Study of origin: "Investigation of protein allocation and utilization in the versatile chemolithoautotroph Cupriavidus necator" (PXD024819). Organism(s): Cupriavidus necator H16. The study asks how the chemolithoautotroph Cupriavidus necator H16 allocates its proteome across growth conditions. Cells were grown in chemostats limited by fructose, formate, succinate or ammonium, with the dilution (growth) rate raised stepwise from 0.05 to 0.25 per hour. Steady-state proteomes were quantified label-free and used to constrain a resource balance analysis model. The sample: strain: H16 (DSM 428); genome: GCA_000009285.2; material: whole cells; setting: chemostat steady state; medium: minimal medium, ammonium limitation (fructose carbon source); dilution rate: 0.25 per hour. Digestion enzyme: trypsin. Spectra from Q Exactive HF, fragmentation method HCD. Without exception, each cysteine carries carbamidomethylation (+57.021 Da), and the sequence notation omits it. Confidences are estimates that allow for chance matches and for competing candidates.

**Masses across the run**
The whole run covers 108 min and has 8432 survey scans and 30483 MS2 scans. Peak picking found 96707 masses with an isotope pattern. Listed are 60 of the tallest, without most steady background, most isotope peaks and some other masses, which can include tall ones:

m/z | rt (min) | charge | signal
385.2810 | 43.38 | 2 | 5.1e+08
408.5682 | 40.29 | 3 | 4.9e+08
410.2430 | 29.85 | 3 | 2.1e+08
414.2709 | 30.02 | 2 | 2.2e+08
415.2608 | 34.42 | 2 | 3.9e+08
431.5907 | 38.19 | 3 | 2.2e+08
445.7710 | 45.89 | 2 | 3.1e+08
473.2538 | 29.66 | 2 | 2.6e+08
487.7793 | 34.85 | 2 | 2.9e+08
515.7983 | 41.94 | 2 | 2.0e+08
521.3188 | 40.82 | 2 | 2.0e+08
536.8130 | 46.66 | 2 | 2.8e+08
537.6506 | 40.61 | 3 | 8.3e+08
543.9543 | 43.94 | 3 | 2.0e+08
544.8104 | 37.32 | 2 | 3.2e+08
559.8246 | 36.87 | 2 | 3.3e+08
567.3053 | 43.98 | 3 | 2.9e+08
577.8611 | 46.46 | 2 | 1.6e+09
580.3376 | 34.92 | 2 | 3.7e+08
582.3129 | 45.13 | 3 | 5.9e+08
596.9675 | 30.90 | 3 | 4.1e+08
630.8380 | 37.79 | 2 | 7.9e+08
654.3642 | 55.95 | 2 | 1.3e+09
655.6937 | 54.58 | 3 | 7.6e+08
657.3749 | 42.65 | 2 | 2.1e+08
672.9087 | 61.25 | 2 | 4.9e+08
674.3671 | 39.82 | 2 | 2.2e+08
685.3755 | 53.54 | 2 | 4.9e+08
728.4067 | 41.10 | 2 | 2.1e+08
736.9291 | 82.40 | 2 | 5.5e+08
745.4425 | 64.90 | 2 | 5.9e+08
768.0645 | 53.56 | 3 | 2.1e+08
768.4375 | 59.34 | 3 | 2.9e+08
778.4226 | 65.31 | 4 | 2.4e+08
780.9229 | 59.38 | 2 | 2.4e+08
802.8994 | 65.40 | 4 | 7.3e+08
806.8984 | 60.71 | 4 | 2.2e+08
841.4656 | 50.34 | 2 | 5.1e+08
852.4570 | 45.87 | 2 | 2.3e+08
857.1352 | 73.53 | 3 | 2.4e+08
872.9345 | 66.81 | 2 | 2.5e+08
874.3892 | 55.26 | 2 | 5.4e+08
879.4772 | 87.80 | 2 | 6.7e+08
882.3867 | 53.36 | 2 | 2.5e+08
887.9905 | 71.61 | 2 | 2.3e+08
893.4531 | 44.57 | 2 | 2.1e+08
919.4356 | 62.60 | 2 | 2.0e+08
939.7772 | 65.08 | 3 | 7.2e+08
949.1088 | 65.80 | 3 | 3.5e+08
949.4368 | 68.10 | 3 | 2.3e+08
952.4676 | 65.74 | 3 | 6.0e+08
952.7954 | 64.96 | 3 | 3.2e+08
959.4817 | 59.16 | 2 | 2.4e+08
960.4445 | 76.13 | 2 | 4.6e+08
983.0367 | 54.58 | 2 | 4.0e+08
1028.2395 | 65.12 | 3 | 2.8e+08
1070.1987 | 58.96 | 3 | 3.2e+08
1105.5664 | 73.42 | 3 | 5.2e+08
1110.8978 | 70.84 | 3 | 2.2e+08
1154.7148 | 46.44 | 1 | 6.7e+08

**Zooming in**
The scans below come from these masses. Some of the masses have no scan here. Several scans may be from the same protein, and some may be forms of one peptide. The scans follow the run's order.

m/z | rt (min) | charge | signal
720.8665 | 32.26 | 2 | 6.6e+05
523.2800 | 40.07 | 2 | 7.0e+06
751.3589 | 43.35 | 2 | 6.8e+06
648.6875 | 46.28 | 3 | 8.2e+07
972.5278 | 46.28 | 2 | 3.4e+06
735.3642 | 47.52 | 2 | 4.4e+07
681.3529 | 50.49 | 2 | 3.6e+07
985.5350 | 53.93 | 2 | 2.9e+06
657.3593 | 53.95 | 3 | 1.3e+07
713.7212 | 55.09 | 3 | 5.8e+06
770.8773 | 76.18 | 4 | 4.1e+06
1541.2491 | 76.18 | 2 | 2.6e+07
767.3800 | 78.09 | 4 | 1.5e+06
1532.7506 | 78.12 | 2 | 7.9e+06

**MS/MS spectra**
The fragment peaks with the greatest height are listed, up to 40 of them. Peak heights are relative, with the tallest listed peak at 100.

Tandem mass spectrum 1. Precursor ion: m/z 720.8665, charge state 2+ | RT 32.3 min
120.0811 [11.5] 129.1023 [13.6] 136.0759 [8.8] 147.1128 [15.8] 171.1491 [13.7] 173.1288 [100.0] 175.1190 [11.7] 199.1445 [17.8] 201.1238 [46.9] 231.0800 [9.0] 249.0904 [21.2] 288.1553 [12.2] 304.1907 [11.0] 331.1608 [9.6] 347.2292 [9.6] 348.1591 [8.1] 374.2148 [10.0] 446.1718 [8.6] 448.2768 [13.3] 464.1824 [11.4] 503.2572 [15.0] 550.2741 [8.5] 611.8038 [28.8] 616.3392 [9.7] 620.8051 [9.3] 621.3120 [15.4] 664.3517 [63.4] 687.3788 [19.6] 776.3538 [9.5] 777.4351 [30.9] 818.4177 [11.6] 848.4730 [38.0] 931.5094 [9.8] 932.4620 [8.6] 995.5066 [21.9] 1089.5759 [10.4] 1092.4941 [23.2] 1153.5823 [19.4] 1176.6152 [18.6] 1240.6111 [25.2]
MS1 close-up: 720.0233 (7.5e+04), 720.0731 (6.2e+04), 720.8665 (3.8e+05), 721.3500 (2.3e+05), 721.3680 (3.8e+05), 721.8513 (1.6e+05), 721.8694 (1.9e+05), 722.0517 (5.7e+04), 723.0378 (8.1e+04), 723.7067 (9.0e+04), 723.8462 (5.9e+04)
Annotated peaks: 147.1128 y_1; 347.2292 y_3; 448.2768 y_4; 664.3517 y_6; 777.4351 y_7; 848.4730 y_8; 995.5066 y_9; 1153.5823 y_11; 1240.6111 y_12; 620.8051 y_12²⁺; 201.1238 b_2; 288.1553 b_3; 129.1023 y_1-H2O; 931.5094 y_9-CH4SO; 1089.5759 y_11-CH4SO; 1176.6152 y_12-CH4SO; 611.8038 y_12-H2O²⁺; 173.1288 a_2; 231.0800 int TM(+15.99)-H2O; 249.0904 int TM(+15.99)
Top candidate: SLSGTM(+15.99)AISETSLK
Assignment confidence: 99%
From: Urea ABC transporter substrate-binding protein (BJN34_05700, A0A1U9UKT3)

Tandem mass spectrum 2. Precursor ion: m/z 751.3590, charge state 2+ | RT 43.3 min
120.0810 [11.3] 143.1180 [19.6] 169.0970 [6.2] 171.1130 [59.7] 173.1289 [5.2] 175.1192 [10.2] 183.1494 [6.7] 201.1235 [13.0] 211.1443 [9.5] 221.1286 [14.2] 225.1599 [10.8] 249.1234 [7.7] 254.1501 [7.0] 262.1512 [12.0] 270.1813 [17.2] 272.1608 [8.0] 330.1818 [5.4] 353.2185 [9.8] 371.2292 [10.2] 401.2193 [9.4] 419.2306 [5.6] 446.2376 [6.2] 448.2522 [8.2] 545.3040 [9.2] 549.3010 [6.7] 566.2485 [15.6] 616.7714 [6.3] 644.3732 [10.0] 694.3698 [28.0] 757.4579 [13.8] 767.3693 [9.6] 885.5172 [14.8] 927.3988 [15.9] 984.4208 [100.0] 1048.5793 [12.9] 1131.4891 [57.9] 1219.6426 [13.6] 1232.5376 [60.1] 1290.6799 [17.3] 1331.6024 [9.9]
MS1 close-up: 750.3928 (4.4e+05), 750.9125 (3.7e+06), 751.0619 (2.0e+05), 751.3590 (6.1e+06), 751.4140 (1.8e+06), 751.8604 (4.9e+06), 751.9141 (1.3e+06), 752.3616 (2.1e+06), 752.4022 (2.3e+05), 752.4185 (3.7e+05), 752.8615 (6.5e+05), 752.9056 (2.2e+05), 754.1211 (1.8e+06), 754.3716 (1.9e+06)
Annotated peaks: 175.1192 y_1; 262.1512 y_2; 448.2522 y_4; 549.3010 y_5; 767.3693 y_6; 927.3988 y_7; 984.4208 y_8; 1131.4891 y_9; 566.2485 y_9²⁺; 1232.5376 y_10; 616.7714 y_10²⁺; 1331.6024 y_11; 171.1130 b_2; 270.1813 b_3; 371.2292 b_4; 353.2185 b_4-H2O; 143.1180 a_2; 173.1289 int VT-CO; 201.1235 int VT; 221.1286 int TF-CO; 249.1234 int TF; 254.1501 int AVT-H2O; 272.1608 int AVT; 419.2306 int AVTF; 120.0810 Imm-F
Top candidate: VAVTFGCW(+31.99)TSVSR
Assignment confidence: 90%
From: Urea ABC transporter substrate-binding protein (BJN34_05700, A0A1U9UKT3)

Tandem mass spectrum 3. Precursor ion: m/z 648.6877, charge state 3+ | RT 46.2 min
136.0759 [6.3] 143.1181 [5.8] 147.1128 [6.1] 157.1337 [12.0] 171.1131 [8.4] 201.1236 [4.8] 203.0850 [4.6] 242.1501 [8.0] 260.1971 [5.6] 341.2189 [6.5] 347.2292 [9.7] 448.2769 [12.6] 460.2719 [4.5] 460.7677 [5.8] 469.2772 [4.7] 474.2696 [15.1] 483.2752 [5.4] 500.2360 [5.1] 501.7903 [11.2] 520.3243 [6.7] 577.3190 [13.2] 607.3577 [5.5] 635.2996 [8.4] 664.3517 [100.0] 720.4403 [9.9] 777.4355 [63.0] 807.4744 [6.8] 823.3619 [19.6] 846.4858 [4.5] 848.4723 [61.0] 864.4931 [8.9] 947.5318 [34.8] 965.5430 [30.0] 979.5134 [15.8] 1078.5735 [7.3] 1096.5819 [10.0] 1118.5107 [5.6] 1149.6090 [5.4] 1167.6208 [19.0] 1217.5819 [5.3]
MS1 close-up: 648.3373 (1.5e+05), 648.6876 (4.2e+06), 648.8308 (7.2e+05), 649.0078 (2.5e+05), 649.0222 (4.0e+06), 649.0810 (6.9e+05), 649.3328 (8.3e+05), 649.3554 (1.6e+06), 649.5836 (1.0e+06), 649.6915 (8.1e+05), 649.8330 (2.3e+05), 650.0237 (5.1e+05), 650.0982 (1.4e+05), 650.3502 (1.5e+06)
Against scan 1, this peptide measures about 503.32 Da heavier. Shared peaks include scan 1's y_1, y_3, y_4, y_6, y_7 and y_8.
Annotated peaks: 147.1128 y_1; 260.1971 y_2; 347.2292 y_3; 448.2769 y_4; 577.3190 y_5; 664.3517 y_6; 777.4355 y_7; 848.4723 y_8; 979.5134 y_9; 520.3243 b_5; 607.3577 b_6; 720.4403 b_7; 807.4744 b_8; 864.4931 b_9; 965.5430 b_10; 483.2752 b_10²⁺; 1096.5819 b_11; 1167.6208 b_12; 846.4858 b_9-H2O; 947.5318 b_10-H2O; 474.2696 b_10-H2O²⁺; 1078.5735 b_11-H2O; 1149.6090 b_12-H2O; 143.1181 int GI-CO; 171.1131 int GI; 201.1236 int SL; 203.0850 int MA
Top candidate: VGILHSLSGTMAISETSLK
Assignment confidence: 99%
From: Urea ABC transporter substrate-binding protein (BJN34_05700, A0A1U9UKT3)

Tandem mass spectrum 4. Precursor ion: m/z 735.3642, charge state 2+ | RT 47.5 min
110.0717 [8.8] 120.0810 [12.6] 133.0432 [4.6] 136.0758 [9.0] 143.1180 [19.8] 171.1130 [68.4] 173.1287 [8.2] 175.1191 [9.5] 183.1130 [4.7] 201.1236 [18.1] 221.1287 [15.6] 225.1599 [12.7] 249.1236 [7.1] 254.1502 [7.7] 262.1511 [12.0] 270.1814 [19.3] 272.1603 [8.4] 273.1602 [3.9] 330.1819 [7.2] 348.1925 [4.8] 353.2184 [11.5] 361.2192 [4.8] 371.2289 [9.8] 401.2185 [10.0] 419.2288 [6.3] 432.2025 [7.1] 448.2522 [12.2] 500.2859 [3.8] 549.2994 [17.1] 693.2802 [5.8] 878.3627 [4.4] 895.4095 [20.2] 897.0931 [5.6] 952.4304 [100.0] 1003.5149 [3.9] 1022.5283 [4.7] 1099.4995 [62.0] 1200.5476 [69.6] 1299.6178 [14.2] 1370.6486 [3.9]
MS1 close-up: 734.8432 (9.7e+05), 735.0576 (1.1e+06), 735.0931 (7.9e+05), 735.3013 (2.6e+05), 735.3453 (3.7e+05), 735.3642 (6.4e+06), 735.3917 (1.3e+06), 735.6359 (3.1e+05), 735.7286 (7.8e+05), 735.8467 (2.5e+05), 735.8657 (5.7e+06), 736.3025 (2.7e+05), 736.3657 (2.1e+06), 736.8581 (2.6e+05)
Against scan 2, the neutral mass is about 31.99 Da lighter. Recurring here: that scan's b_2, b_3, b_4, y_1, y_2, y_4 and y_5. Shifted by that mass: scan 2's y_7 to 895.4095, y_8 to 952.4304, y_9 to 1099.4995, y_10 to 1200.5476, y_11 to 1299.6178.
Annotated peaks: 175.1191 y_1; 262.1511 y_2; 361.2192 y_3; 448.2522 y_4; 549.2994 y_5; 895.4095 y_7; 952.4304 y_8; 1099.4995 y_9; 1200.5476 y_10; 1299.6178 y_11; 1370.6486 y_12; 171.1130 b_2; 270.1814 b_3; 371.2289 b_4; 353.2184 b_4-H2O; 500.2859 b_5-H2O; 143.1180 a_2; 173.1287 int VT-CO; 183.1130 int VT-H2O; 201.1236 int VT; 221.1287 int TF-CO; 249.1236 int TF; 254.1502 int AVT-H2O; 272.1603 int AVT; 330.1819 int VTF-H2O; 348.1925 int VTF; 419.2288 int AVTF; 120.0810 Imm-F; 133.0432 Imm-C(cam)
Top candidate: VAVTFGCWTSVSR
Assignment confidence: 99%
From: Urea ABC transporter substrate-binding protein (BJN34_05700, A0A1U9UKT3)

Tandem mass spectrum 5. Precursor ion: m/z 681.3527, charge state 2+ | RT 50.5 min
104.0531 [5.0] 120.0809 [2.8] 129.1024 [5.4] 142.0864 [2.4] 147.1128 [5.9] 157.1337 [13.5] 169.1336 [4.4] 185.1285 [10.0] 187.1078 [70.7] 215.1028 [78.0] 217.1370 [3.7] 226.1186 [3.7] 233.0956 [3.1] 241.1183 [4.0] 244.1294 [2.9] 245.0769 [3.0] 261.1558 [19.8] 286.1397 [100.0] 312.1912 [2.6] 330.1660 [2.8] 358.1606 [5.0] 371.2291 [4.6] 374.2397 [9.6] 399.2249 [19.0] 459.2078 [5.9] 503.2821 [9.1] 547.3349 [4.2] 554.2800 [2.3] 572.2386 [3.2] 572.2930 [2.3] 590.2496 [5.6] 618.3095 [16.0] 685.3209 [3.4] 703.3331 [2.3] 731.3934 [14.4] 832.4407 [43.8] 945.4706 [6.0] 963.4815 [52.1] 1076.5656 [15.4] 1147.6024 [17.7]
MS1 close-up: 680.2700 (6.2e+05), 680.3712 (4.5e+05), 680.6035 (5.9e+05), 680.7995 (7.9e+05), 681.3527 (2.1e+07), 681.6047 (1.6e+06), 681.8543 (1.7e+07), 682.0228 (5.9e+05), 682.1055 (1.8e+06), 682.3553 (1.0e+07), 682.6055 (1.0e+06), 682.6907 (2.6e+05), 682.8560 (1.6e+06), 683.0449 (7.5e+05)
Annotated peaks: 147.1128 y_1; 261.1558 y_2; 374.2397 y_3; 503.2821 y_4; 618.3095 y_5; 731.3934 y_6; 832.4407 y_7; 963.4815 y_8; 1076.5656 y_9; 1147.6024 y_10; 215.1028 b_2; 286.1397 b_3; 399.2249 b_4; 129.1024 y_1-H2O; 244.1294 y_2-NH3; 945.4706 y_8-H2O; 187.1078 a_2; 371.2291 a_4; 157.1337 int AL-CO; 185.1285 int AL; 233.0956 int MT; 245.0769 int DE; 330.1660 int TID; 358.1606 int IDE; 459.2078 int TIDE; 104.0531 Imm-M
Top candidate: DVALMTIDEINK
Assignment confidence: 99%
From: Urea ABC transporter substrate-binding protein (BJN34_05700, A0A1U9UKT3)

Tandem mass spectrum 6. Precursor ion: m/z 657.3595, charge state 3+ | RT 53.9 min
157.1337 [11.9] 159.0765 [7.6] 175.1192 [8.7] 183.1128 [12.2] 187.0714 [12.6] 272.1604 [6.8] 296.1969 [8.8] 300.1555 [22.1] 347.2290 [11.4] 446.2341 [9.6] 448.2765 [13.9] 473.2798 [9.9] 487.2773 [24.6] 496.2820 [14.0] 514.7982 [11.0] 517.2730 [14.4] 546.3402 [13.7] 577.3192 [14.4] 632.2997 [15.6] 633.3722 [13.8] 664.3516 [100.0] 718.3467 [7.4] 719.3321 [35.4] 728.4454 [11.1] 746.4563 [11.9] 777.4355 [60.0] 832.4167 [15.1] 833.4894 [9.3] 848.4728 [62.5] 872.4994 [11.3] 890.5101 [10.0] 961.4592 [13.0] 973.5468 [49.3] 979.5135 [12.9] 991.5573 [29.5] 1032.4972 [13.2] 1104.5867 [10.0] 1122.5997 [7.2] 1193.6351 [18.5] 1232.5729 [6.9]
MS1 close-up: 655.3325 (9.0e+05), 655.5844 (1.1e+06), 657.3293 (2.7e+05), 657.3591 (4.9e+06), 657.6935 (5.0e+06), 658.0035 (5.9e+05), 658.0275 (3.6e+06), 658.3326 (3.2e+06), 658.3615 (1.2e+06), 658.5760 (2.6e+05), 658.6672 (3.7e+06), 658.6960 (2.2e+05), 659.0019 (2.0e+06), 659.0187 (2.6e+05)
Relative to scan 3, this peptide measures about 26.02 Da heavier. Shared peaks include scan 3's y_3, y_4, y_5, y_6, y_7, y_8 and y_9. Moved by the same mass: that scan's b_5 to 546.3402, b_6 to 633.3722, b_7 to 746.4563, b_8 to 833.4894, b_9 to 890.5101.
Annotated peaks: 347.2290 y_3; 448.2765 y_4; 577.3192 y_5; 664.3516 y_6; 777.4355 y_7; 848.4728 y_8; 979.5135 y_9; 183.1128 b_2; 296.1969 b_3; 546.3402 b_5; 633.3722 b_6; 746.4563 b_7; 833.4894 b_8; 890.5101 b_9; 991.5573 b_10; 496.2820 b_10²⁺; 1122.5997 b_11; 1193.6351 b_12; 728.4454 b_7-H2O; 872.4994 b_9-H2O; 973.5468 b_10-H2O; 487.2773 b_10-H2O²⁺; 1104.5867 b_11-H2O; 159.0765 int GT; 272.1604 int AIS
Top candidate: (+26.02)-VGILHSLSGTMAISETSLK
Assignment confidence: 85%
From: Urea ABC transporter substrate-binding protein (BJN34_05700, A0A1U9UKT3)

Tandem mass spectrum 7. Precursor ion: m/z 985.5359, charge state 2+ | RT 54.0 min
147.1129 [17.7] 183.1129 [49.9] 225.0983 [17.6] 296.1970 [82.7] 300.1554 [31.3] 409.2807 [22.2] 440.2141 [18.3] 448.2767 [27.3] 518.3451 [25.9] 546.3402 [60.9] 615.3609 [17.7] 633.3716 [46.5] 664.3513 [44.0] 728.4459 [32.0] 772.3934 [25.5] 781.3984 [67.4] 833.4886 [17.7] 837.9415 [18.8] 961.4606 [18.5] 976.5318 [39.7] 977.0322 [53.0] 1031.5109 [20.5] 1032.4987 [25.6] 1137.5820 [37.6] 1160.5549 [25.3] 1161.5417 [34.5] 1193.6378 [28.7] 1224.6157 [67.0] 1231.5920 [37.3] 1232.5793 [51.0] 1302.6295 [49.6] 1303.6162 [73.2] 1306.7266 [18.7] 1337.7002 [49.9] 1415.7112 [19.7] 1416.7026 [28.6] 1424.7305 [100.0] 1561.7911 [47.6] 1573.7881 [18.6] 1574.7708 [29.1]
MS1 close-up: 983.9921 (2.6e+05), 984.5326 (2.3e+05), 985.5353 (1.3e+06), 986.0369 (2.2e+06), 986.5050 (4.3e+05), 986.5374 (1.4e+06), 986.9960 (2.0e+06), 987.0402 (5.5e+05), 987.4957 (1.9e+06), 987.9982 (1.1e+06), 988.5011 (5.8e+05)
Same neutral mass as scan 6, in a different charge state and at about the same time. The peaks in common include scan 6's b_2, b_3, b_5, b_6, b_8, b_12, y_4 and y_6.
Annotated peaks: 147.1129 y_1; 448.2767 y_4; 664.3513 y_6; 1137.5820 y_11; 1224.6157 y_12; 1337.7002 y_13; 1424.7305 y_14; 1561.7911 y_15; 781.3984 y_15²⁺; 837.9415 y_16²⁺; 183.1129 b_2; 296.1970 b_3; 409.2807 b_4; 546.3402 b_5; 633.3716 b_6; 833.4886 b_8; 1193.6378 b_12; 1306.7266 b_13; 772.3934 y_15-H2O²⁺; 615.3609 b_6-H2O; 728.4459 b_7-H2O; 518.3451 a_5; 976.5318 prec-H2O²⁺; 225.0983 int HS; 977.0322 prec-H2O²⁺ M+1
Top candidate: (+26.02)-VGILHSLSGTMAISETSLK
Assignment confidence: 85%
From: Urea ABC transporter substrate-binding protein (BJN34_05700, A0A1U9UKT3)

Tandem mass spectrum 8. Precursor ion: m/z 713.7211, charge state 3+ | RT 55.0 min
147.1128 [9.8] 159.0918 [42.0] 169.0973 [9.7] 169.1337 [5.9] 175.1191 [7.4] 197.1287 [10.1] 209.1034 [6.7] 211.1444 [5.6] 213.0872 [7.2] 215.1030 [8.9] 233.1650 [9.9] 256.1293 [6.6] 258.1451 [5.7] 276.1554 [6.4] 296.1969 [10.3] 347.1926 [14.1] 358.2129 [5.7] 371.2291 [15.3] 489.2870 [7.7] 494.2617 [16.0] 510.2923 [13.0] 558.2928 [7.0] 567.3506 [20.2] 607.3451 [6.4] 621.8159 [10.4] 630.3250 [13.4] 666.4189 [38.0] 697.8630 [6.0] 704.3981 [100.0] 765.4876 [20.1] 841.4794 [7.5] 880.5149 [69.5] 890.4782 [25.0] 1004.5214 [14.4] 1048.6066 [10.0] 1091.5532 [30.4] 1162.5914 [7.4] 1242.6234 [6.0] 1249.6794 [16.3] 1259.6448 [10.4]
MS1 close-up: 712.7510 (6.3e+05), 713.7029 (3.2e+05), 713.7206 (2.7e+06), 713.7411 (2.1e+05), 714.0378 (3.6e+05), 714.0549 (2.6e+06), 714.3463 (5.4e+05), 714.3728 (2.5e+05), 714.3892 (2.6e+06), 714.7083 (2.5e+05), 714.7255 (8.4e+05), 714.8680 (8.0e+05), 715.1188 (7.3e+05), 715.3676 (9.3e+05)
Annotated peaks: 147.1128 y_1; 276.1554 y_2; 347.1926 y_3; 494.2617 y_4; 607.3451 y_5; 704.3981 y_6; 890.4782 y_7; 1004.5214 y_8; 1091.5532 y_9; 1162.5914 y_10; 1259.6448 y_11; 630.3250 y_11²⁺; 371.2291 b_3; 567.3506 b_5; 666.4189 b_6; 765.4876 b_7; 880.5149 b_8; 489.2870 b_9²⁺; 1048.6066 b_10; 1249.6794 b_12; 258.1451 y_2-H2O; 1242.6234 y_11-NH3; 621.8159 y_11-NH3²⁺; 169.0973 int PA; 169.1337 int PV-CO; 197.1287 int PV; 211.1444 int PL; 213.0872 int DP; 215.1030 int VD; 256.1293 int PAS; 296.1969 int PVV; 358.2129 int PLF; 510.2923 int PVVVD; 558.2928 int PLFAE; 159.0918 Imm-W
Top candidate: KLEPVVVDPASNWPLFAEK
Assignment confidence: 99%
From: Urea ABC transporter substrate-binding protein (BJN34_05700, A0A1U9UKT3)

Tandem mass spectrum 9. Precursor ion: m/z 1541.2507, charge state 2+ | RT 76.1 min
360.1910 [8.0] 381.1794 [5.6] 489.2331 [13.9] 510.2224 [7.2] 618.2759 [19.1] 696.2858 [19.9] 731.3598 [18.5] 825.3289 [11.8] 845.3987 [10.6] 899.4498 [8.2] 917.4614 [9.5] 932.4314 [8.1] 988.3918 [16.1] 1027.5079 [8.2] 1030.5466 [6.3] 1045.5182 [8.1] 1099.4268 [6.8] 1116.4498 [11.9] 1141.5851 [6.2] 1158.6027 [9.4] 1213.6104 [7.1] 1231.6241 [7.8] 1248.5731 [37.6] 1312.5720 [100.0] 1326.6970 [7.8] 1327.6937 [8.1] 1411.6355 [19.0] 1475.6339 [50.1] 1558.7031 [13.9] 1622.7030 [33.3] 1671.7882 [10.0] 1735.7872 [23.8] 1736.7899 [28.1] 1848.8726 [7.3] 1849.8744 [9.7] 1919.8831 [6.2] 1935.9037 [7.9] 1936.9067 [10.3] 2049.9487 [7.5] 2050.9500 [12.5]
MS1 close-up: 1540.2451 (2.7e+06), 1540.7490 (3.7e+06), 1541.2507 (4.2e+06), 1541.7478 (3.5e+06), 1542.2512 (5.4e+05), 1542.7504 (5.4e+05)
Annotated peaks: 381.1794 y_3; 510.2224 y_4; 696.2858 y_6; 825.3289 y_7; 988.3918 y_8; 1116.4498 y_9; 1312.5720 y_11; 1475.6339 y_12; 1622.7030 y_13; 1735.7872 y_14; 1848.8726 y_15; 1935.9037 y_16; 2049.9487 y_17; 917.4614 b_8; 1030.5466 b_9; 1231.6241 b_11; 1099.4268 y_9-NH3; 1248.5731 y_11-CH4SO; 1411.6355 y_12-CH4SO; 1558.7031 y_13-CH4SO; 1671.7882 y_14-CH4SO; 899.4498 b_8-H2O; 1213.6104 b_11-H2O; 1326.6970 b_12-H2O; 360.1910 int PVY; 489.2331 int PVYE; 618.2759 int PVYEE; 731.3598 int PVYEEL; 1327.6937 b_12-H2O M+1; 1736.7899 y_14 M+1; 1849.8744 y_15 M+1; 1936.9067 y_16 M+1; 2050.9500 y_17 M+1
Top candidate: SVLPVYEELNSLLFYPVQYEGEEM(+15.99)SK picked at isotope +2
Assignment confidence: 99%
From: Urea ABC transporter substrate-binding protein (BJN34_05700, A0A1U9UKT3)

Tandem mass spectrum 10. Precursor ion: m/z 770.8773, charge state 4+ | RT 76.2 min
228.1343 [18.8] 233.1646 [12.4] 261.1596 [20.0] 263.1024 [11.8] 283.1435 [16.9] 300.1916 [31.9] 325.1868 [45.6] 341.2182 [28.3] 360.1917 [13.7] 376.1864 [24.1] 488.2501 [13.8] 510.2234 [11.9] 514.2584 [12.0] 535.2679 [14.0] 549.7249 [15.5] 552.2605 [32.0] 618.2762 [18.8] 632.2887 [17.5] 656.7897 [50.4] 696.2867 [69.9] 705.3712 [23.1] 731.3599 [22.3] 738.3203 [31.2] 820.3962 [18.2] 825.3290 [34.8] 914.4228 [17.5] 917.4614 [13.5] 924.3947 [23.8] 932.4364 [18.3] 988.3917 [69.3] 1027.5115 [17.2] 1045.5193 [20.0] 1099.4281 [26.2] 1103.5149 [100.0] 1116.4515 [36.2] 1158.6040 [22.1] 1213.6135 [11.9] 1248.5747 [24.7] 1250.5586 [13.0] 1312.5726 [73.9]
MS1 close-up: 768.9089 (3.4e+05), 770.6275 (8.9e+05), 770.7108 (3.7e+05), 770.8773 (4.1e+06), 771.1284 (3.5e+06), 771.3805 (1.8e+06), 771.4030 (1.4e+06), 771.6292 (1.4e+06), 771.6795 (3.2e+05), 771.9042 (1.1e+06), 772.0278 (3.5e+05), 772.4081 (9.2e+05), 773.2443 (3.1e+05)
Annotated peaks: 510.2234 y_4; 696.2867 y_6; 825.3290 y_7; 988.3917 y_8; 1116.4515 y_9; 1312.5726 y_11; 656.7897 y_11²⁺; 738.3203 y_12²⁺; 300.1916 b_3; 917.4614 b_8; 632.2887 y_6-CH4SO; 924.3947 y_8-CH4SO; 1099.4281 y_9-NH3; 549.7249 y_9-H2O²⁺; 1248.5747 y_11-CH4SO; 1213.6135 b_11-H2O; 228.1343 int LN; 233.1646 int LF-CO; 261.1596 int LF; 325.1868 int PVQ; 360.1917 int PVY; 488.2501 int YPVQ; 618.2762 int PVYEE; 731.3599 int PVYEEL
Top candidate: SVLPVYEELNSLLFYPVQYEGEEM(+15.99)SK picked at isotope +1
Assignment confidence: 90%
From: Urea ABC transporter substrate-binding protein (BJN34_05700, A0A1U9UKT3)

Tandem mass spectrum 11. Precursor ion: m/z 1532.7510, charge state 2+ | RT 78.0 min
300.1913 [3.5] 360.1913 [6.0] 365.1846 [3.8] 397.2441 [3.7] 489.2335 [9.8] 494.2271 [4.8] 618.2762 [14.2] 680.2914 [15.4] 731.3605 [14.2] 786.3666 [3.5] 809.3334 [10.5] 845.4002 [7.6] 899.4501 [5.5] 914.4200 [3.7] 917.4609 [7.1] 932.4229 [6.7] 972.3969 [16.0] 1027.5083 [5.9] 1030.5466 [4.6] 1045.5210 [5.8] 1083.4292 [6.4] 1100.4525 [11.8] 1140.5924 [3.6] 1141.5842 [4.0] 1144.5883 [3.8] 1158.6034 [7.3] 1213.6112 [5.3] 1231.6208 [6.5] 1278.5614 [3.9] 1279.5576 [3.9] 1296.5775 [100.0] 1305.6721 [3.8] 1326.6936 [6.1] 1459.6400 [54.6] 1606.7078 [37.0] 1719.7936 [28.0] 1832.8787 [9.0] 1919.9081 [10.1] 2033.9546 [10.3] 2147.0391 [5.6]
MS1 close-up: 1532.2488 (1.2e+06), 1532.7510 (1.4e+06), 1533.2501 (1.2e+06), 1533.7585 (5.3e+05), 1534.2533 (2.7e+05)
Annotated peaks: 365.1846 y_3; 494.2271 y_4; 680.2914 y_6; 809.3334 y_7; 972.3969 y_8; 1100.4525 y_9; 1296.5775 y_11; 1459.6400 y_12; 1606.7078 y_13; 1719.7936 y_14; 1832.8787 y_15; 1919.9081 y_16; 2033.9546 y_17; 2147.0391 y_18; 300.1913 b_3; 397.2441 b_4; 917.4609 b_8; 1030.5466 b_9; 1144.5883 b_10; 1231.6208 b_11; 1083.4292 y_9-NH3; 1278.5614 y_11-H2O; 1279.5576 y_11-NH3; 899.4501 b_8-H2O; 1213.6112 b_11-H2O; 1326.6936 b_12-H2O; 360.1913 int PVY; 489.2335 int PVYE; 618.2762 int PVYEE; 731.3605 int PVYEEL
Top candidate: SVLPVYEELNSLLFYPVQYEGEEMSK picked at isotope +1
Assignment confidence: 99%
From: Urea ABC transporter substrate-binding protein (BJN34_05700, A0A1U9UKT3)

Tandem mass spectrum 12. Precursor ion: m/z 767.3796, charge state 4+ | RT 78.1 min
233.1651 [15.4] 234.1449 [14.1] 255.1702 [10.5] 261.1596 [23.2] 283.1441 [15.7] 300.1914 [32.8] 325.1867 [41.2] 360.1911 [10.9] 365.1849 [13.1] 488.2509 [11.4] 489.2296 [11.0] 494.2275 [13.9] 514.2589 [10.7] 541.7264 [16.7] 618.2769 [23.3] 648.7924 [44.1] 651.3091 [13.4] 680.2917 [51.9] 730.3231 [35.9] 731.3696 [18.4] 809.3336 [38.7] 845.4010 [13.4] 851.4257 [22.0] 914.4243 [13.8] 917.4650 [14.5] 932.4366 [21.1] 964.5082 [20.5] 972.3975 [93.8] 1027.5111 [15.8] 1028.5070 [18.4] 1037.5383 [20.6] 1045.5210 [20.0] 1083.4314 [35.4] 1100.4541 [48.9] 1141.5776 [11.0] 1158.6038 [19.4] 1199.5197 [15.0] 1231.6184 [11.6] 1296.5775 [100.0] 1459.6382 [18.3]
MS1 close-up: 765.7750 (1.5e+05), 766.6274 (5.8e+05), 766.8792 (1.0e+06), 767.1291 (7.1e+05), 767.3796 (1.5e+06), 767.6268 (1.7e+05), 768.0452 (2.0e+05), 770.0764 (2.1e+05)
Annotated peaks: 234.1449 y_2; 365.1849 y_3; 494.2275 y_4; 680.2917 y_6; 809.3336 y_7; 972.3975 y_8; 1100.4541 y_9; 1199.5197 y_10; 1296.5775 y_11; 648.7924 y_11²⁺; 1459.6382 y_12; 730.3231 y_12²⁺; 300.1914 b_3; 917.4650 b_8; 1231.6184 b_11; 1083.4314 y_9-NH3; 541.7264 y_9-H2O²⁺; 233.1651 int LF-CO; 261.1596 int LF; 325.1867 int PVQ; 360.1911 int PVY; 488.2509 int YPVQ; 618.2769 int PVYEE
Top candidate: SVLPVYEELNSLLFYPVQYEGEEMSK picked at isotope +3
Assignment confidence: 99%
From: Urea ABC transporter substrate-binding protein (BJN34_05700, A0A1U9UKT3)

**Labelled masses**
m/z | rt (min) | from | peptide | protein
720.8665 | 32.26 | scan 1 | SLSGTM(+15.99)AISETSLK | Urea ABC transporter substrate-binding protein (A0A1U9UKT3)
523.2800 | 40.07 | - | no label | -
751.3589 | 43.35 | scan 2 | VAVTFGCW(+31.99)TSVSR | Urea ABC transporter substrate-binding protein (A0A1U9UKT3)
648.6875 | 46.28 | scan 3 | VGILHSLSGTMAISETSLK | Urea ABC transporter substrate-binding protein (A0A1U9UKT3)
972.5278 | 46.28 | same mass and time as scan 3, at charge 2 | VGILHSLSGTMAISETSLK | Urea ABC transporter substrate-binding protein (A0A1U9UKT3)
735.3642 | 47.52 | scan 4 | VAVTFGCWTSVSR | Urea ABC transporter substrate-binding protein (A0A1U9UKT3)
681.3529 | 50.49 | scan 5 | DVALMTIDEINK | Urea ABC transporter substrate-binding protein (A0A1U9UKT3)
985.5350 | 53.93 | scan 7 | (+26.02)-VGILHSLSGTMAISETSLK | Urea ABC transporter substrate-binding protein (A0A1U9UKT3)
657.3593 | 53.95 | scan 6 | (+26.02)-VGILHSLSGTMAISETSLK | Urea ABC transporter substrate-binding protein (A0A1U9UKT3)
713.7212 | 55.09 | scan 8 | KLEPVVVDPASNWPLFAEK | Urea ABC transporter substrate-binding protein (A0A1U9UKT3)
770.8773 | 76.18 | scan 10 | SVLPVYEELNSLLFYPVQYEGEEM(+15.99)SK picked at isotope +1 | Urea ABC transporter substrate-binding protein (A0A1U9UKT3)
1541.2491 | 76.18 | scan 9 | SVLPVYEELNSLLFYPVQYEGEEM(+15.99)SK picked at isotope +2 | Urea ABC transporter substrate-binding protein (A0A1U9UKT3)
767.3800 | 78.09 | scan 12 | SVLPVYEELNSLLFYPVQYEGEEMSK picked at isotope +3 | Urea ABC transporter substrate-binding protein (A0A1U9UKT3)
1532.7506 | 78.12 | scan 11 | SVLPVYEELNSLLFYPVQYEGEEMSK picked at isotope +1 | Urea ABC transporter substrate-binding protein (A0A1U9UKT3)

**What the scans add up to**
- Scans 1, 2, 3, 4, 5, 6, 7, 8, 9, 10, 11 and 12: 6 peptides of Urea ABC transporter substrate-binding protein (BJN34_05700, A0A1U9UKT3). These scans cover residues 34-64, 72-90, 100-112 and 114-139 of its 418 residues.